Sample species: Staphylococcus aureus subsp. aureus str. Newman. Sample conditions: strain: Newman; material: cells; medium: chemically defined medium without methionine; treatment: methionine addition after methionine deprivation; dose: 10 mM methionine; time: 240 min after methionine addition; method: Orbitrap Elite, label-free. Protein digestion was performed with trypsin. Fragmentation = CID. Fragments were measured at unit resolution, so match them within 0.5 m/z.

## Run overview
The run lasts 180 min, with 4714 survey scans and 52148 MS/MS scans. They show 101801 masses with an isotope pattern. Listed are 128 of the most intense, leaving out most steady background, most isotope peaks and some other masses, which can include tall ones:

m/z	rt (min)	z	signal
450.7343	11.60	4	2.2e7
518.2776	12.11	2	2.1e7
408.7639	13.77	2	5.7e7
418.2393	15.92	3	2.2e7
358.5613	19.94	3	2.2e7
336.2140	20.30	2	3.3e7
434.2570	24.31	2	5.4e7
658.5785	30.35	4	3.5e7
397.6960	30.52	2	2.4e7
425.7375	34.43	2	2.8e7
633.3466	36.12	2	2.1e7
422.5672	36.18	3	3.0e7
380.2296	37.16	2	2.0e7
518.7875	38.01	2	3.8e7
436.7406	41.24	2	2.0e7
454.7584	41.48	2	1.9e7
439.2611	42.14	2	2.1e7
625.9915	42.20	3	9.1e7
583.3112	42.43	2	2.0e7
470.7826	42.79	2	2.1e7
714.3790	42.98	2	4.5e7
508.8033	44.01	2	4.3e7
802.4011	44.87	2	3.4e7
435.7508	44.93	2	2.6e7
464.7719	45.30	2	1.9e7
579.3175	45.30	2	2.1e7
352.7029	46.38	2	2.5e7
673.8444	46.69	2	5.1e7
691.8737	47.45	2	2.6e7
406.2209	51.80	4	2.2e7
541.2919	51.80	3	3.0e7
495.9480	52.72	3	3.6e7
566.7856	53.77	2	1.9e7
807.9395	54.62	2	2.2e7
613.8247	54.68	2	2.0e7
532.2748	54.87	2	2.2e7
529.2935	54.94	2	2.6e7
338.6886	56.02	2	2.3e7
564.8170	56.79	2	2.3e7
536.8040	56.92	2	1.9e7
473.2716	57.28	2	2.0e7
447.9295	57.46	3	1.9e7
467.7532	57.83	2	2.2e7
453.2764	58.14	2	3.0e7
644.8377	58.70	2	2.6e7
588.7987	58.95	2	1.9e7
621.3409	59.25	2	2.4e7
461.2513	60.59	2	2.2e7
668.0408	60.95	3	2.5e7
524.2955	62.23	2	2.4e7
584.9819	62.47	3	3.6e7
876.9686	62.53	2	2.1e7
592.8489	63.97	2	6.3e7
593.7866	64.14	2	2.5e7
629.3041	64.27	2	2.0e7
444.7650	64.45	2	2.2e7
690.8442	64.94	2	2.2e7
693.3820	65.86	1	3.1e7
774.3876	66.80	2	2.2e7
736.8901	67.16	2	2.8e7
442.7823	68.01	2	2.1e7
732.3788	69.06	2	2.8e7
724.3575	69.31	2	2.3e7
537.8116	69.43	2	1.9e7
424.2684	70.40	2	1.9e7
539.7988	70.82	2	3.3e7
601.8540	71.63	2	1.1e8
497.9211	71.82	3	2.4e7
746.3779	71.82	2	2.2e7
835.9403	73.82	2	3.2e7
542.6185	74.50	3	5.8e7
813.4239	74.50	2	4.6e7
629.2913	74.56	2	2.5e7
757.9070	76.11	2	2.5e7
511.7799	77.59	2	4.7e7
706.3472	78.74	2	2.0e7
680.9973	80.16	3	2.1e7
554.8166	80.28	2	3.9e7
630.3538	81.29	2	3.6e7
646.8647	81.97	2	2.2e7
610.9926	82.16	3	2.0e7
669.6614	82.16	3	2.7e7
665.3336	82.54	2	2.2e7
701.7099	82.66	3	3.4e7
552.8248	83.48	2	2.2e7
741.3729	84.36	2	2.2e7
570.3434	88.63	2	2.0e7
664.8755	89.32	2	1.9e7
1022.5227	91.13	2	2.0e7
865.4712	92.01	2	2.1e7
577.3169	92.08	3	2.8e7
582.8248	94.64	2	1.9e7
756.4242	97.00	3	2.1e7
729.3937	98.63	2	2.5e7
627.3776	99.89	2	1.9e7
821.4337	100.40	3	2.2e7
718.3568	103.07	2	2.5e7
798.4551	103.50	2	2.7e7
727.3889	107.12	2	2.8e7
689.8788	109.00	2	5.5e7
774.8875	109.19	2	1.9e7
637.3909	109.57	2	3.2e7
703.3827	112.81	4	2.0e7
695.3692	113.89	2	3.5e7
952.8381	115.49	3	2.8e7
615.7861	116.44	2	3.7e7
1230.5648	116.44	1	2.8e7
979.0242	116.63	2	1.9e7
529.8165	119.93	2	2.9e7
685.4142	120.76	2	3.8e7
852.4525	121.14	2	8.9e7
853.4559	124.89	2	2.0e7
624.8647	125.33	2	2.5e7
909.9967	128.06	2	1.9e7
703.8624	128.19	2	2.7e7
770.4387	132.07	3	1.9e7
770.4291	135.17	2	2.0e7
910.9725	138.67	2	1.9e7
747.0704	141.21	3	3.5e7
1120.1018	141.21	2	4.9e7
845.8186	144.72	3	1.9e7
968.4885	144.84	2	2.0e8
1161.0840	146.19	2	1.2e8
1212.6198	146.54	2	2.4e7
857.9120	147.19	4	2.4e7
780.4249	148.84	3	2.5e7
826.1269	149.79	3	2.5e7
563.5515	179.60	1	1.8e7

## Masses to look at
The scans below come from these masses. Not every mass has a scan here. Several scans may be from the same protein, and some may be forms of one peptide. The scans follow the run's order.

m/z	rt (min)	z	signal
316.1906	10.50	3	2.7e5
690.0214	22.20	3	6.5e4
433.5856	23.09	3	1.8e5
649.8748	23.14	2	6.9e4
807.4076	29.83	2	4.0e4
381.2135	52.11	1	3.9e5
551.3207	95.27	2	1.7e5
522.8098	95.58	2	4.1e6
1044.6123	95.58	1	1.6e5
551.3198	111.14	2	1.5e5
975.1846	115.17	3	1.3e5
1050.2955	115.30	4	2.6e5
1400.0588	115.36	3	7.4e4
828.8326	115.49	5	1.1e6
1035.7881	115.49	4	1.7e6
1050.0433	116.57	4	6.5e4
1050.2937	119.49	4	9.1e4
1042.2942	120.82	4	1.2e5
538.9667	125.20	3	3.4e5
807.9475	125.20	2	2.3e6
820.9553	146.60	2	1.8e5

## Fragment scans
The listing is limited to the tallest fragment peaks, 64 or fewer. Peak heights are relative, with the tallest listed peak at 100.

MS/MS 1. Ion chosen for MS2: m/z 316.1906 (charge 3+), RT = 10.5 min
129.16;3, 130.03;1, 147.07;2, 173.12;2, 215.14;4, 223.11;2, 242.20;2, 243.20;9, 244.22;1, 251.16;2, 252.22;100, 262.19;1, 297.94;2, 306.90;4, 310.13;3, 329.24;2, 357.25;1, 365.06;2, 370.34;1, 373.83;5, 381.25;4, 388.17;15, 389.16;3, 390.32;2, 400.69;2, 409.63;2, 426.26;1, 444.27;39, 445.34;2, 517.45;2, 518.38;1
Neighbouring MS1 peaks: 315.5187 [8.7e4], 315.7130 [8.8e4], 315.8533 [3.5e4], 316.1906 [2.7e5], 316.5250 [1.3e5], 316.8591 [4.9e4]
Candidate peptides: {"SIKDLKDK": "near certain, 99%"}
Interpreted peaks: y1+ (147.07) | y4++ (252.22) | y6++ (373.83) | b4+ (444.27) | y1-H2O+ (129.16) | y4-H2O++ (243.20) | a2+ (173.12) | b4+ isotope (445.34)

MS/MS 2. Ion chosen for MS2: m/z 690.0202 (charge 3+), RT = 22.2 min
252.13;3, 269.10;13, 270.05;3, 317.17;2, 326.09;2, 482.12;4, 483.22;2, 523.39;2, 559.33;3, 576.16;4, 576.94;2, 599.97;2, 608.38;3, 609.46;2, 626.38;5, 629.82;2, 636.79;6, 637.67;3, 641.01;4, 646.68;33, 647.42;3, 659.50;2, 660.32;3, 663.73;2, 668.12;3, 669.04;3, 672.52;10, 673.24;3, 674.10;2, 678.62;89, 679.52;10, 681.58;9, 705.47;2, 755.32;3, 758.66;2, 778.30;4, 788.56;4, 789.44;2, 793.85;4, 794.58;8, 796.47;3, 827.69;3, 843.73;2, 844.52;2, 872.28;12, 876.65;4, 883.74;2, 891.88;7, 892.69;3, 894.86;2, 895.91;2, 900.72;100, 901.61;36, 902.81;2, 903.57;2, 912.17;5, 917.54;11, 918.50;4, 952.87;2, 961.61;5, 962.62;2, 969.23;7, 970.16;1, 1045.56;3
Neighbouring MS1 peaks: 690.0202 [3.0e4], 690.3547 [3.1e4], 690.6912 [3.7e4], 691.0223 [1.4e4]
Candidate peptides: {"MHGGVAKDNLKEENVEAVK": "near certain, 99%"}
Interpreted peaks: y6+ (659.50) | y7+ (788.56) | y8+ (917.54) | y9+ (1045.56) | y16++ (872.28) | y17++ (900.72) | y18++ (969.23) | y18+++ (646.68) | b2+ (269.10) | b7+ (681.58) | b8+ (796.47) | b16++ (876.65) | b17++ (912.17) | b18++ (961.61) | y7+ isotope (789.44) | y8+ isotope (918.50)

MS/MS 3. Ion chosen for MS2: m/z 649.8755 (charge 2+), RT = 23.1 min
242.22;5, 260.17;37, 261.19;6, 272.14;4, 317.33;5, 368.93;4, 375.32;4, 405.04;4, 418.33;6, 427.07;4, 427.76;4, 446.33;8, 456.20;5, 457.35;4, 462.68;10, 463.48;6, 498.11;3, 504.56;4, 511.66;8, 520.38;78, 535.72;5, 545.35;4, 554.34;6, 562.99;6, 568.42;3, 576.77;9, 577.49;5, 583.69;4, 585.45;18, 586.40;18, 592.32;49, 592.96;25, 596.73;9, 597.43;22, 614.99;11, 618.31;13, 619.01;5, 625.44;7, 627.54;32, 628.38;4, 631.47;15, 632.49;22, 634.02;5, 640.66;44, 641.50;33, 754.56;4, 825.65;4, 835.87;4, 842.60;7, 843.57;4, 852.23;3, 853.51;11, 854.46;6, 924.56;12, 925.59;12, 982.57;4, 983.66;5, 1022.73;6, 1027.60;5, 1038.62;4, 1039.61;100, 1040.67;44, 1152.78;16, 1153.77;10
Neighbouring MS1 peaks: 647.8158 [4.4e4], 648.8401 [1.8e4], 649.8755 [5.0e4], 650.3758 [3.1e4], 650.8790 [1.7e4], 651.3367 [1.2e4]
Candidate peptides: {"DRK[Carbamidomethyl]PVTVADLK": "very likely, 90%"}
Interpreted peaks: y2+ (260.17) | y3+ (375.32) | y4+ (446.33) | y5+ (545.35) | y8+ (842.60) | y9+ (1027.60) | y10++ (592.32) | b2+ (272.14) | b4+ (554.34) | b6+ (754.56) | b7+ (853.51) | b8+ (924.56) | b9+ (1039.61) | b9++ (520.38) | b10+ (1152.78) | b10++ (576.77) | y2-H2O+ (242.22) | a5+ (625.44) | p-H2O++ (640.66) | y8+ isotope (843.57) | b7+ isotope (854.46) | b9+ isotope (1040.67) | b10+ isotope (1153.77)

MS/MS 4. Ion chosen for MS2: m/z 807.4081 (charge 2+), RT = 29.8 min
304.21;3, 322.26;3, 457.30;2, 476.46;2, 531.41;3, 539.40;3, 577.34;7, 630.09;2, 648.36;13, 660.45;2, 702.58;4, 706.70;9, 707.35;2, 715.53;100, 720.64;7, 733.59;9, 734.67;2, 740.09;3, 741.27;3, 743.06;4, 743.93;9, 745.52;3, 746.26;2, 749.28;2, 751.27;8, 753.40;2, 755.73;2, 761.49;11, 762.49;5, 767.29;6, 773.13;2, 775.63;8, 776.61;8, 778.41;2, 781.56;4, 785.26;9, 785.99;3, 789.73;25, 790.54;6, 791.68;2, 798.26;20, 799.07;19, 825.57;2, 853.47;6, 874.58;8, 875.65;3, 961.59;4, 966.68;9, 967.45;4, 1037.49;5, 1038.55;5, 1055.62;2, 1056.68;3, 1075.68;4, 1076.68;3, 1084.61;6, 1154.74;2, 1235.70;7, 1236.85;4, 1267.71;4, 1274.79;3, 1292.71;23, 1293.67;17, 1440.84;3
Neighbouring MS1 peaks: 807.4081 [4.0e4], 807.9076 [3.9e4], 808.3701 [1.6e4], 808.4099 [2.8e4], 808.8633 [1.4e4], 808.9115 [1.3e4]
Candidate peptides: {"IAHGC[Carbamidomethyl]NSILATETAR": "near certain, 99%"}
Interpreted peaks: y4+ (476.46) | y5+ (577.34) | y6+ (648.36) | y7+ (761.49) | y8+ (874.58) | y9+ (961.59) | y10+ (1075.68) | y11+ (1235.70) | y12+ (1292.71) | y13++ (715.53) | b3+ (322.26) | b5+ (539.40) | b8+ (853.47) | b9+ (966.68) | b10+ (1037.49) | b12+ (1267.71) | y13-H2O++ (706.70) | b3-H2O+ (304.21) | p-H2O++ (798.26) | y7+ isotope (762.49) | y8+ isotope (875.65) | y10+ isotope (1076.68) | y11+ isotope (1236.85) | y12+ isotope (1293.67)

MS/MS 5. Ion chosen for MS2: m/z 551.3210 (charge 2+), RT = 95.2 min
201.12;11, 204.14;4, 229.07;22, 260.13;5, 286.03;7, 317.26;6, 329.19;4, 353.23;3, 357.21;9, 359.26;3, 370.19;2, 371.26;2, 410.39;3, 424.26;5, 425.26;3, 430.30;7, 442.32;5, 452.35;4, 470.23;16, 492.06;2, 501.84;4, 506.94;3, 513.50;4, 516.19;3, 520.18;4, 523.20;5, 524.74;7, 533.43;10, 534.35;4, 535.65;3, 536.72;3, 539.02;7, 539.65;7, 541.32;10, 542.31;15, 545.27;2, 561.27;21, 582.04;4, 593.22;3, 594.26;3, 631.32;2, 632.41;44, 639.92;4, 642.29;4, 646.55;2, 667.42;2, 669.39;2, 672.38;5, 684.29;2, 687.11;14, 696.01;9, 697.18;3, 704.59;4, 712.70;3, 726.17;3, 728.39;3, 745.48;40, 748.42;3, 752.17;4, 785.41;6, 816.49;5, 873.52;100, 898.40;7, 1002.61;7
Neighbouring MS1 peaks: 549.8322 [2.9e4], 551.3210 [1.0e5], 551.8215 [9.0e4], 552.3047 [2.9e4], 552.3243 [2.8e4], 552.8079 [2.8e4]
Candidate peptides: no confident match

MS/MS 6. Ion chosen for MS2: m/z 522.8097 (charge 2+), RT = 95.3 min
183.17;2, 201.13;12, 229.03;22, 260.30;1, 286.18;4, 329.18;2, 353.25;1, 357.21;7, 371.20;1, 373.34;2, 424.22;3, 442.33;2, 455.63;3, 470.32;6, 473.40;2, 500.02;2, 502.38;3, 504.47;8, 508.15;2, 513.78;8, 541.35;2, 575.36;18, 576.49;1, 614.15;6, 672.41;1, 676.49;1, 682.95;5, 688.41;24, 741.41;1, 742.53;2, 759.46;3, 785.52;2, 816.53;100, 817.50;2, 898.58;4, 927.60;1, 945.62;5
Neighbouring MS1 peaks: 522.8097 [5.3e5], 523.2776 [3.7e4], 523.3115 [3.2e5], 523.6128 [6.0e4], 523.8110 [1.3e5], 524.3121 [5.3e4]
Candidate peptides: {"VEGALAMILK": "near certain, 99%"}
Interpreted peaks: y3+ (373.34) | y4+ (504.47) | y5+ (575.36) | y6+ (688.41) | y7+ (759.46) | y8+ (816.53) | y9+ (945.62) | y9++ (473.40) | b2+ (229.03) | b3+ (286.18) | b4+ (357.21) | b5+ (470.32) | b6+ (541.35) | b7+ (672.41) | b8+ (785.52) | b9+ (898.58) | y9-H2O+ (927.60) | a2+ (201.13) | a4+ (329.18) | a5+ (442.33) | p-H2O++ (513.78) | y5+ isotope (576.49) | y8+ isotope (817.50)

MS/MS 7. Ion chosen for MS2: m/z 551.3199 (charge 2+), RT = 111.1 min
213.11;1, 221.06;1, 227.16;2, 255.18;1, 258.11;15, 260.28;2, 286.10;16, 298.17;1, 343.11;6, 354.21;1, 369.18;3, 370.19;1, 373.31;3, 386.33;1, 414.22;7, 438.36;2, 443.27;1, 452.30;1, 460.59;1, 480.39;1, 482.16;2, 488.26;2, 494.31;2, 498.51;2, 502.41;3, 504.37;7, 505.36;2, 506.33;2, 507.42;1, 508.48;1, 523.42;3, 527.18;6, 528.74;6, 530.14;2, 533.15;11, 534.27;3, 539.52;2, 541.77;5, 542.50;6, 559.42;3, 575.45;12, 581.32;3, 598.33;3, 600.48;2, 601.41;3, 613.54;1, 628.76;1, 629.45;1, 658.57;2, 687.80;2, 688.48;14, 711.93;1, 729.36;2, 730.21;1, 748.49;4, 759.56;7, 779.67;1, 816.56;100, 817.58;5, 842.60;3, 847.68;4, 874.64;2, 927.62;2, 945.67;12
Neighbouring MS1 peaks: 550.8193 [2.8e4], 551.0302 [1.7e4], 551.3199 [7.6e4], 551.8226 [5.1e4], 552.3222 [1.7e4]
Against scan 6, this peptide measures about 57.02 Da heavier. Recurring here: scan 6's y3+, y4+, y5+, y6+, y7+, y8+ and y9+. Moved by the same mass: scan 6's b2+ to 286.10, b3+ to 343.11, b4+ to 414.22, b5+ to 527.18, b6+ to 598.33.
Candidate peptides: {"[Carbamidomethyl]-VEGALAMILK": "likely, 80%"}
Interpreted peaks: y3+ (373.31) | y4+ (504.37) | y5+ (575.45) | y6+ (688.48) | y7+ (759.56) | y8+ (816.56) | y9+ (945.67) | b2+ (286.10) | b3+ (343.11) | b4+ (414.22) | b5+ (527.18) | b6+ (598.33) | b7+ (729.36) | b8+ (842.60) | a2+ (258.11) | p-H2O++ (542.50) | y4+ isotope (505.36) | b7+ isotope (730.21) | y8+ isotope (817.58)

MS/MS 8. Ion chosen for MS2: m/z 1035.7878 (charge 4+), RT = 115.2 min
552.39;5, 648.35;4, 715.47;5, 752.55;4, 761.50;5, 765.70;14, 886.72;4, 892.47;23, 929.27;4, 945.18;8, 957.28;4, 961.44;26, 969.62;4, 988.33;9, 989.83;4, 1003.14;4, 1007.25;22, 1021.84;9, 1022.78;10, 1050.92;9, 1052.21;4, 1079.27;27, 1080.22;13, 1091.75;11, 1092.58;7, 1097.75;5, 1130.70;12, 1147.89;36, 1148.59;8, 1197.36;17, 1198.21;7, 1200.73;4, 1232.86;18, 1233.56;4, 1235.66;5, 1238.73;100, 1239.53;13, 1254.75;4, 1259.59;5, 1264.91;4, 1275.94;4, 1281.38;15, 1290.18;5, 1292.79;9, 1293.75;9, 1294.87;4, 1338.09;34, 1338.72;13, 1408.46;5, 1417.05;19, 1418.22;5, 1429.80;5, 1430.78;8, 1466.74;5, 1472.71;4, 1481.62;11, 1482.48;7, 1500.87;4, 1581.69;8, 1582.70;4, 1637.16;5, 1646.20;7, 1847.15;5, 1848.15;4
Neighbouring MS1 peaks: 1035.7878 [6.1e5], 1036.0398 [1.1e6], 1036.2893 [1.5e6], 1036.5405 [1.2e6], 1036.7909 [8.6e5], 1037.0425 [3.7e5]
Relative to scan 4, the neutral mass is about 2526.32 Da heavier. Recurring here: scan 4's y6+, y7+, y9+, y11+, y12+ and y13++.
Candidate peptides: {"DAIKPNLVQSIEGTPALVHGGPFANIAHGC[Carbamidomethyl]NSILATETAR": "near certain, 99%"}
Interpreted peaks: y6+ (648.35) | y7+ (761.50) | y9+ (961.44) | y11+ (1235.66) | y12+ (1292.79) | y13+ (1429.80) | y13++ (715.47) | y14+ (1500.87) | y20++ (1050.92) | y21++ (1079.27) | y22++ (1147.89) | y22+++ (765.70) | y23++ (1197.36) | y26++ (1338.09) | y26+++ (892.47) | y28++ (1417.05) | y29++ (1481.62) | y29+++ (988.33) | y33+++ (1130.70) | y36+++ (1238.73) | y37+++ (1281.38) | b7+ (752.55) | b14+ (1466.74) | b18+ (1847.15) | b30+++ (1022.78) | y12+ isotope (1293.75) | b18+ isotope (1848.15)

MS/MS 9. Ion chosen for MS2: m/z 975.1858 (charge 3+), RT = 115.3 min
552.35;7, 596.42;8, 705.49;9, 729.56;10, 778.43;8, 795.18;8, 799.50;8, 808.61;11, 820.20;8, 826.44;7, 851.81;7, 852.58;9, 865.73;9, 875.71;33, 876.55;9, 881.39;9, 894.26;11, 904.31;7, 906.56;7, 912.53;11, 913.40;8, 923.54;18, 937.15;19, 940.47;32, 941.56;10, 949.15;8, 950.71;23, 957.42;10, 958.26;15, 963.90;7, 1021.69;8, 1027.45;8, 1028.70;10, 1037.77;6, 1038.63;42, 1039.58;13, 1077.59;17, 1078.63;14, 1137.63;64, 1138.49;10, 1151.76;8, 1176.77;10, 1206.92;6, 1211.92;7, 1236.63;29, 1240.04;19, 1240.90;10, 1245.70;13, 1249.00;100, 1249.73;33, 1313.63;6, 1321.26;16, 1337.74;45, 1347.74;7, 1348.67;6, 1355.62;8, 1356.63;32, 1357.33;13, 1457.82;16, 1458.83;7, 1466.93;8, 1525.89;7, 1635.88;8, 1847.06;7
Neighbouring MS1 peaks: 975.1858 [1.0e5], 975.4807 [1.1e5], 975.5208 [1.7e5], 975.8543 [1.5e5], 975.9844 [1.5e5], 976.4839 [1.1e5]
Compared with scan 8, the neutral mass is about 1216.59 Da lighter. Recurring here: scan 8's b14+ and b18+. Shifted by that mass, divided by the ion's charge: that scan's y28++ to 808.61 (y17++ here), y37+++ to 875.71 (y26+++ here).
Candidate peptides: {"DAIKPNLVQSIEGTPALVHGGPFANIAHG": "very likely, 90%"}
Interpreted peaks: y8+ (826.44) | y10+ (940.47) | y11+ (1077.59) | y12+ (1176.77) | y15+ (1457.82) | y17++ (808.61) | y25++ (1249.00) | y26+++ (875.71) | y28+++ (937.15) | b14+ (1466.93) | b18+ (1847.06) | b27++ (1356.63) | y10-NH3+ (923.54) | b17-H2O++ (865.73) | a10+ (1038.63) | a11+ (1151.76) | a13+ (1337.74) | y7+ or y15++ (729.56) | y10+ isotope (941.56) | y11+ isotope (1078.63) | y15+ isotope (1458.83)

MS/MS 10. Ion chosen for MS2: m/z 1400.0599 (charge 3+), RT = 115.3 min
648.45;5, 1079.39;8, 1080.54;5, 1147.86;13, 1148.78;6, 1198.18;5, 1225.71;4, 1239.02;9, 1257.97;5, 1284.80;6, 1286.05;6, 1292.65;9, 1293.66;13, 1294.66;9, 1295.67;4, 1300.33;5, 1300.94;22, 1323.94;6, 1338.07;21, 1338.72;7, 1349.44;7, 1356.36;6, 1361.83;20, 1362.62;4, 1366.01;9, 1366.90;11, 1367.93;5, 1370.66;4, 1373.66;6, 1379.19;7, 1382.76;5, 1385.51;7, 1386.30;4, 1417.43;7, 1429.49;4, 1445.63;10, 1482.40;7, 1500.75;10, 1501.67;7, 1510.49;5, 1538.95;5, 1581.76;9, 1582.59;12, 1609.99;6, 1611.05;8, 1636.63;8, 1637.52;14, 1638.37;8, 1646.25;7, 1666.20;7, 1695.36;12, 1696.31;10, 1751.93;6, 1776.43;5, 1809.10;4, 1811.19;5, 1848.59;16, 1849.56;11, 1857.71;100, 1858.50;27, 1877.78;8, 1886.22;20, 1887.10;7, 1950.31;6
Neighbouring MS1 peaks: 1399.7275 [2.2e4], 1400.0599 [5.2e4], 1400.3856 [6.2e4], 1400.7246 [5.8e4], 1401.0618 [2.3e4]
Candidate peptides: no peptide assigned

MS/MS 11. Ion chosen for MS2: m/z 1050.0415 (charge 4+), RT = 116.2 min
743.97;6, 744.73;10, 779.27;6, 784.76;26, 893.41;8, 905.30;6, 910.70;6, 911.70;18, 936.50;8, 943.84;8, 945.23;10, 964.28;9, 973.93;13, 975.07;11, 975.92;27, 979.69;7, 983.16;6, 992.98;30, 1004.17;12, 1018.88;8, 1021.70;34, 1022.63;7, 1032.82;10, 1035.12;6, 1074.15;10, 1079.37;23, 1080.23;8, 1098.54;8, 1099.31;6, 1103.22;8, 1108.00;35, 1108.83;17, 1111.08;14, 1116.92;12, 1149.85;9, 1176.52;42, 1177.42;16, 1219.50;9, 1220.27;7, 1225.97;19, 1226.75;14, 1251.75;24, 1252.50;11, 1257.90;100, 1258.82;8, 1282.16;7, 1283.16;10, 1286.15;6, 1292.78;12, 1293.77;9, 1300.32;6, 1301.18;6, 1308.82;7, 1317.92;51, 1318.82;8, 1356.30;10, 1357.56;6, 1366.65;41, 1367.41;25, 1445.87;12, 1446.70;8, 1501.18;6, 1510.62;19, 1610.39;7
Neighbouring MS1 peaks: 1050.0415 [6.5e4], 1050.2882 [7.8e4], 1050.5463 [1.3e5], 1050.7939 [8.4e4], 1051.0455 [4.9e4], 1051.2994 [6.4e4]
Candidate peptides: no peptide assigned

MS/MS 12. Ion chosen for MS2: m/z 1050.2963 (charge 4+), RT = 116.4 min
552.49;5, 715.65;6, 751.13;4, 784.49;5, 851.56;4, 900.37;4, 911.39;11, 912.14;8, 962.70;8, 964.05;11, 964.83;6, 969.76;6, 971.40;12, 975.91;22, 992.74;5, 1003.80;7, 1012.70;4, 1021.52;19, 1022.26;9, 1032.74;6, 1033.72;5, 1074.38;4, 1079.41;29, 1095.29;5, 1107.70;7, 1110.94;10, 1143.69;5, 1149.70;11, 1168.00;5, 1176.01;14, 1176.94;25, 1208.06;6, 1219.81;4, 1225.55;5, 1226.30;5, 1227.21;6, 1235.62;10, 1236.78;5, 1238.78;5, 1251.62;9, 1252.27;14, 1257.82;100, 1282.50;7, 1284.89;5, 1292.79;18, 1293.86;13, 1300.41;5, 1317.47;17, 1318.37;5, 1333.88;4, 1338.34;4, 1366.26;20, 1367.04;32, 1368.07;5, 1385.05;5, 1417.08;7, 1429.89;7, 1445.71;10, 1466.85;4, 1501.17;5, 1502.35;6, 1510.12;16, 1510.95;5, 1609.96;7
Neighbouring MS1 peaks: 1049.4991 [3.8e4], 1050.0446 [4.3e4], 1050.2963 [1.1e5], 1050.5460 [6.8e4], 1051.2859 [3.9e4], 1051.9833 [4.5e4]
Candidate peptides: unknown

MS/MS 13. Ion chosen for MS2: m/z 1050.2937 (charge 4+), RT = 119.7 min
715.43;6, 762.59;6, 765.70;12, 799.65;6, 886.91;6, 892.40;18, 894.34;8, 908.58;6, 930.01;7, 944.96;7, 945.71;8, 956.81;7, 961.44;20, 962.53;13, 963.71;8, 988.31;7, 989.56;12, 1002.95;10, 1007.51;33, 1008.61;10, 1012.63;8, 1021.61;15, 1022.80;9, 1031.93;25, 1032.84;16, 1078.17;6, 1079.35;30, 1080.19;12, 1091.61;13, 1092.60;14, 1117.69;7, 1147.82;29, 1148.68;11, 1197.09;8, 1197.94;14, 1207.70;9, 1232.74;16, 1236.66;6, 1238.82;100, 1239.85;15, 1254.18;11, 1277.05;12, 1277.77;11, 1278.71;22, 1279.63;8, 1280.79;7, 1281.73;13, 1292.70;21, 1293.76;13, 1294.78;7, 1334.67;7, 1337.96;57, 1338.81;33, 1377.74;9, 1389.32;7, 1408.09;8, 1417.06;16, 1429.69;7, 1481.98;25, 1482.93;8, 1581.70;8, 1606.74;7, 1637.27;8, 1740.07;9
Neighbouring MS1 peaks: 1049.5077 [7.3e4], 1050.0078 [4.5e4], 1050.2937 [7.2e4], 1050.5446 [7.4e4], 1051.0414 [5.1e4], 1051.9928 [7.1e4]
Candidate peptides: {"DAIK[Carboxymethyl]PNLVQSIEGTPALVHGGPFANIAHGC[Carbamidomethyl]NSILATETAR": "long shot, 30%"}
Interpreted peaks: y9+ (961.44) | y12+ (1292.70) | y13+ (1429.69) | y13++ (715.43) | y21++ (1079.35) | y22++ (1147.82) | y22+++ (765.70) | y23++ (1197.09) | y26++ (1337.96) | y28++ (1417.06) | y28+++ (944.96) | b19++ (1021.61) | y26+++ or b8-NH3+ (892.40) | y9+ isotope (962.53) | y12+ isotope (1293.76)

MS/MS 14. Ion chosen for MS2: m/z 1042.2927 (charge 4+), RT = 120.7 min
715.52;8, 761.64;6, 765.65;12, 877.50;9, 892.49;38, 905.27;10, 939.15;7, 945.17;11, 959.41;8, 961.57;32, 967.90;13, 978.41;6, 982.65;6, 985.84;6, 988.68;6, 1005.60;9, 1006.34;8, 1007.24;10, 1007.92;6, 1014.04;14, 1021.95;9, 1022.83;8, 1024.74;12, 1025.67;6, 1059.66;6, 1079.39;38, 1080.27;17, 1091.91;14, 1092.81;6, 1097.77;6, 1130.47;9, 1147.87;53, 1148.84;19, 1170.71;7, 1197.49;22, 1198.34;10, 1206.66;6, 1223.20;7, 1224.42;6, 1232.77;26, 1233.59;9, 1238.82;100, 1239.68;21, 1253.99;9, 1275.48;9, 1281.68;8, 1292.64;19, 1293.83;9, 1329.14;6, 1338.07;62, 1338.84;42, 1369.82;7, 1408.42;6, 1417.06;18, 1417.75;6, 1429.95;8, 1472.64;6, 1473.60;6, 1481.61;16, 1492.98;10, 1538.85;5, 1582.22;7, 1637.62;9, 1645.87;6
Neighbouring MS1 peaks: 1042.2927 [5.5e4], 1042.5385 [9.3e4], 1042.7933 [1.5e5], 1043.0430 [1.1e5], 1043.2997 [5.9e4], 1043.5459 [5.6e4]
Candidate peptides: {"[Delta:H(2)C(2)]-DAIKPNLVQSIEGTPALVHGGPFANIAHGC[Carbamidomethyl]NSILATETAR": "long shot, 25%"}
Interpreted peaks: y9+ (961.57) | y12+ (1292.64) | y13++ (715.52) | y19++ (1021.95) | y21++ (1079.39) | y22++ (1147.87) | y22+++ (765.65) | y24++ (1253.99) | y26++ (1338.07) | y26+++ (892.49) | y28++ (1417.06) | y28+++ (945.17) | y29++ (1481.61) | b8+ (877.50) | b9+ (1005.60) | b14+ (1492.98) | b9-NH3+ (988.68) | y23++ or b35+++ (1197.49) | y12+ isotope (1293.83)

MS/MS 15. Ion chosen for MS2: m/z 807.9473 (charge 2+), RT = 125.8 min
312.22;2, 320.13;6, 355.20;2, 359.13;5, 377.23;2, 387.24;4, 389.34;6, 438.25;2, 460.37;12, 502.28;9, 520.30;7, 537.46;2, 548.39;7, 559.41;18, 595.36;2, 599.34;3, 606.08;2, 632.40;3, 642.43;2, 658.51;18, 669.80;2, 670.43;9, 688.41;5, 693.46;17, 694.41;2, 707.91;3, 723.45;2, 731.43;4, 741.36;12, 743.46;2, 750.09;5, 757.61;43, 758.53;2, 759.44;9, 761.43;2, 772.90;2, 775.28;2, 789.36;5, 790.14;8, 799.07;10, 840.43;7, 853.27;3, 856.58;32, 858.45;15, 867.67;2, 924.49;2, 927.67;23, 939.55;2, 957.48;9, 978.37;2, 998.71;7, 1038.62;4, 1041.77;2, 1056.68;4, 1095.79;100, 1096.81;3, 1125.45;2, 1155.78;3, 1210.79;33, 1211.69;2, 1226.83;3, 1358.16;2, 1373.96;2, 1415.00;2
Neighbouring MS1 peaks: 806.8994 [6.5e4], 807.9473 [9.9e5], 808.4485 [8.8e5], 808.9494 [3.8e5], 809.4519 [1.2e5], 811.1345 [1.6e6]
Candidate peptides: {"EAGFDPAAVVVVATIR": "near certain, 99%"}
Interpreted peaks: y3+ (389.34) | y4+ (460.37) | y5+ (559.41) | y6+ (658.51) | y7+ (757.61) | y8+ (856.58) | y9+ (927.67) | y10+ (998.71) | y11+ (1095.79) | y11++ (548.39) | y12+ (1210.79) | y14+ (1415.00) | y14++ (707.91) | y15++ (743.46) | b5+ (520.30) | b7+ (688.41) | b8+ (759.44) | b9+ (858.45) | b10+ (957.48) | b11+ (1056.68) | b12+ (1155.78) | b13+ (1226.83) | b4-H2O+ (387.24) | b5-H2O+ (502.28) | b6-H2O+ (599.34) | b8-H2O+ (741.36) | b9-H2O+ (840.43) | b10-H2O+ (939.55) | b11-H2O+ (1038.62) | a4+ (377.23) | a8+ (731.43) | b7-H2O+ or y13-H2O++ (670.43) | p-H2O++ (799.07) | y7+ isotope (758.53) | y11+ isotope (1096.81) | y12+ isotope (1211.69)

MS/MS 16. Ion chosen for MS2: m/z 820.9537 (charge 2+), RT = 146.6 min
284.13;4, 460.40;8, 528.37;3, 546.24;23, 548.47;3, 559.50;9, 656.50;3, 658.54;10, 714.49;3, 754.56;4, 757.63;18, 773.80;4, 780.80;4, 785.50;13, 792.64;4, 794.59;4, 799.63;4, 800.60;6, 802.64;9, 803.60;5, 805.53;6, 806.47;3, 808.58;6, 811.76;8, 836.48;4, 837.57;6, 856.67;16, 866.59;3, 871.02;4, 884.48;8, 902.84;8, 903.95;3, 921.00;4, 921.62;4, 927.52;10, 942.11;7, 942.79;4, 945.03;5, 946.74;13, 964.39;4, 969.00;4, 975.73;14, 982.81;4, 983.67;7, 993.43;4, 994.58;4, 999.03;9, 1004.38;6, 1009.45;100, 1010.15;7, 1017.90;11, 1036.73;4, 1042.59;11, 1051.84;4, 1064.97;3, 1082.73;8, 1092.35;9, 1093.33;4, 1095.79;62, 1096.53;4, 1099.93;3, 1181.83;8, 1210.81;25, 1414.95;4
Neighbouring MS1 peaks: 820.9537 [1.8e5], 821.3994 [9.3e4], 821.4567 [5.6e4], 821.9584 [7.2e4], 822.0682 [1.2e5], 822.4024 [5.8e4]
Compared with scan 15, this peptide measures about 26.01 Da heavier. The peaks in common include scan 15's y6+, y7+, y8+, y9+, y11+, y11++, y12+ and y14+. Moved by the same mass: scan 15's b5+ to 546.24, b7+ to 714.49, b8+ to 785.50, b9+ to 884.48, b10+ to 983.67.
Candidate peptides: {"[Delta:H(2)C(2)]-EAGFDPAAVVVVATIR": "very likely, 85%"}
Interpreted peaks: y4+ (460.40) | y5+ (559.50) | y6+ (658.54) | y7+ (757.63) | y8+ (856.67) | y9+ (927.52) | y11+ (1095.79) | y11++ (548.47) | y12+ (1210.81) | y14+ (1414.95) | b3+ (284.13) | b5+ (546.24) | b7+ (714.49) | b8+ (785.50) | b9+ (884.48) | b10+ (983.67) | b11+ (1082.73) | b12+ (1181.83) | b5-H2O+ (528.37) | b9-H2O+ (866.59)

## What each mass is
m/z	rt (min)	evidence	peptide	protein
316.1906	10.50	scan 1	SIKDLKDK	fhs
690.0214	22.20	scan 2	MHGGVAKDNLKEENVEAVK	fhs
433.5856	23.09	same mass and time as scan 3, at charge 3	DRK[Carbamidomethyl]PVTVADLK	fhs
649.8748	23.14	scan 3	DRK[Carbamidomethyl]PVTVADLK	fhs
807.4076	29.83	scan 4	IAHGC[Carbamidomethyl]NSILATETAR	fhs
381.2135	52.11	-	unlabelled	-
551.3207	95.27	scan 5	unlabelled	-
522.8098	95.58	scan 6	VEGALAMILK	fhs
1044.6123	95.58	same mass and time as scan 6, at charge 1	VEGALAMILK	fhs
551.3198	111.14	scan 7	[Carbamidomethyl]-VEGALAMILK (uncertain)	fhs, if the peptide is right
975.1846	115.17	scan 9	DAIKPNLVQSIEGTPALVHGGPFANIAHG	fhs
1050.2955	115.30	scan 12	unlabelled	-
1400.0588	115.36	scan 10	unlabelled	-
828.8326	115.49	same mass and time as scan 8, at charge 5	DAIKPNLVQSIEGTPALVHGGPFANIAHGC[Carbamidomethyl]NSILATETAR	fhs
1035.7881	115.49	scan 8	DAIKPNLVQSIEGTPALVHGGPFANIAHGC[Carbamidomethyl]NSILATETAR	fhs
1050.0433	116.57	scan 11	unlabelled	-
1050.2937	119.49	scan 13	DAIK[Carboxymethyl]PNLVQSIEGTPALVHGGPFANIAHGC[Carbamidomethyl]NSILATETAR (only a guess)	fhs, if the peptide is right
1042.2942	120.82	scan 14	[Delta:H(2)C(2)]-DAIKPNLVQSIEGTPALVHGGPFANIAHGC[Carbamidomethyl]NSILATETAR (only a guess)	fhs, if the peptide is right
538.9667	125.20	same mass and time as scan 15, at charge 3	EAGFDPAAVVVVATIR	fhs
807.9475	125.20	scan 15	EAGFDPAAVVVVATIR	fhs
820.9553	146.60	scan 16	[Delta:H(2)C(2)]-EAGFDPAAVVVVATIR	fhs

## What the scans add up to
- Scans 1, 2, 3, 4, 6, 8, 9, 15 and 16: 8 peptides of Formate--tetrahydrofolate ligase (fhs, A6QHR5). These scans cover residues 211-218, 229-289, 317-332 and 336-354 of its 555 residues. Scans 7, 13 and 14 may belong here too.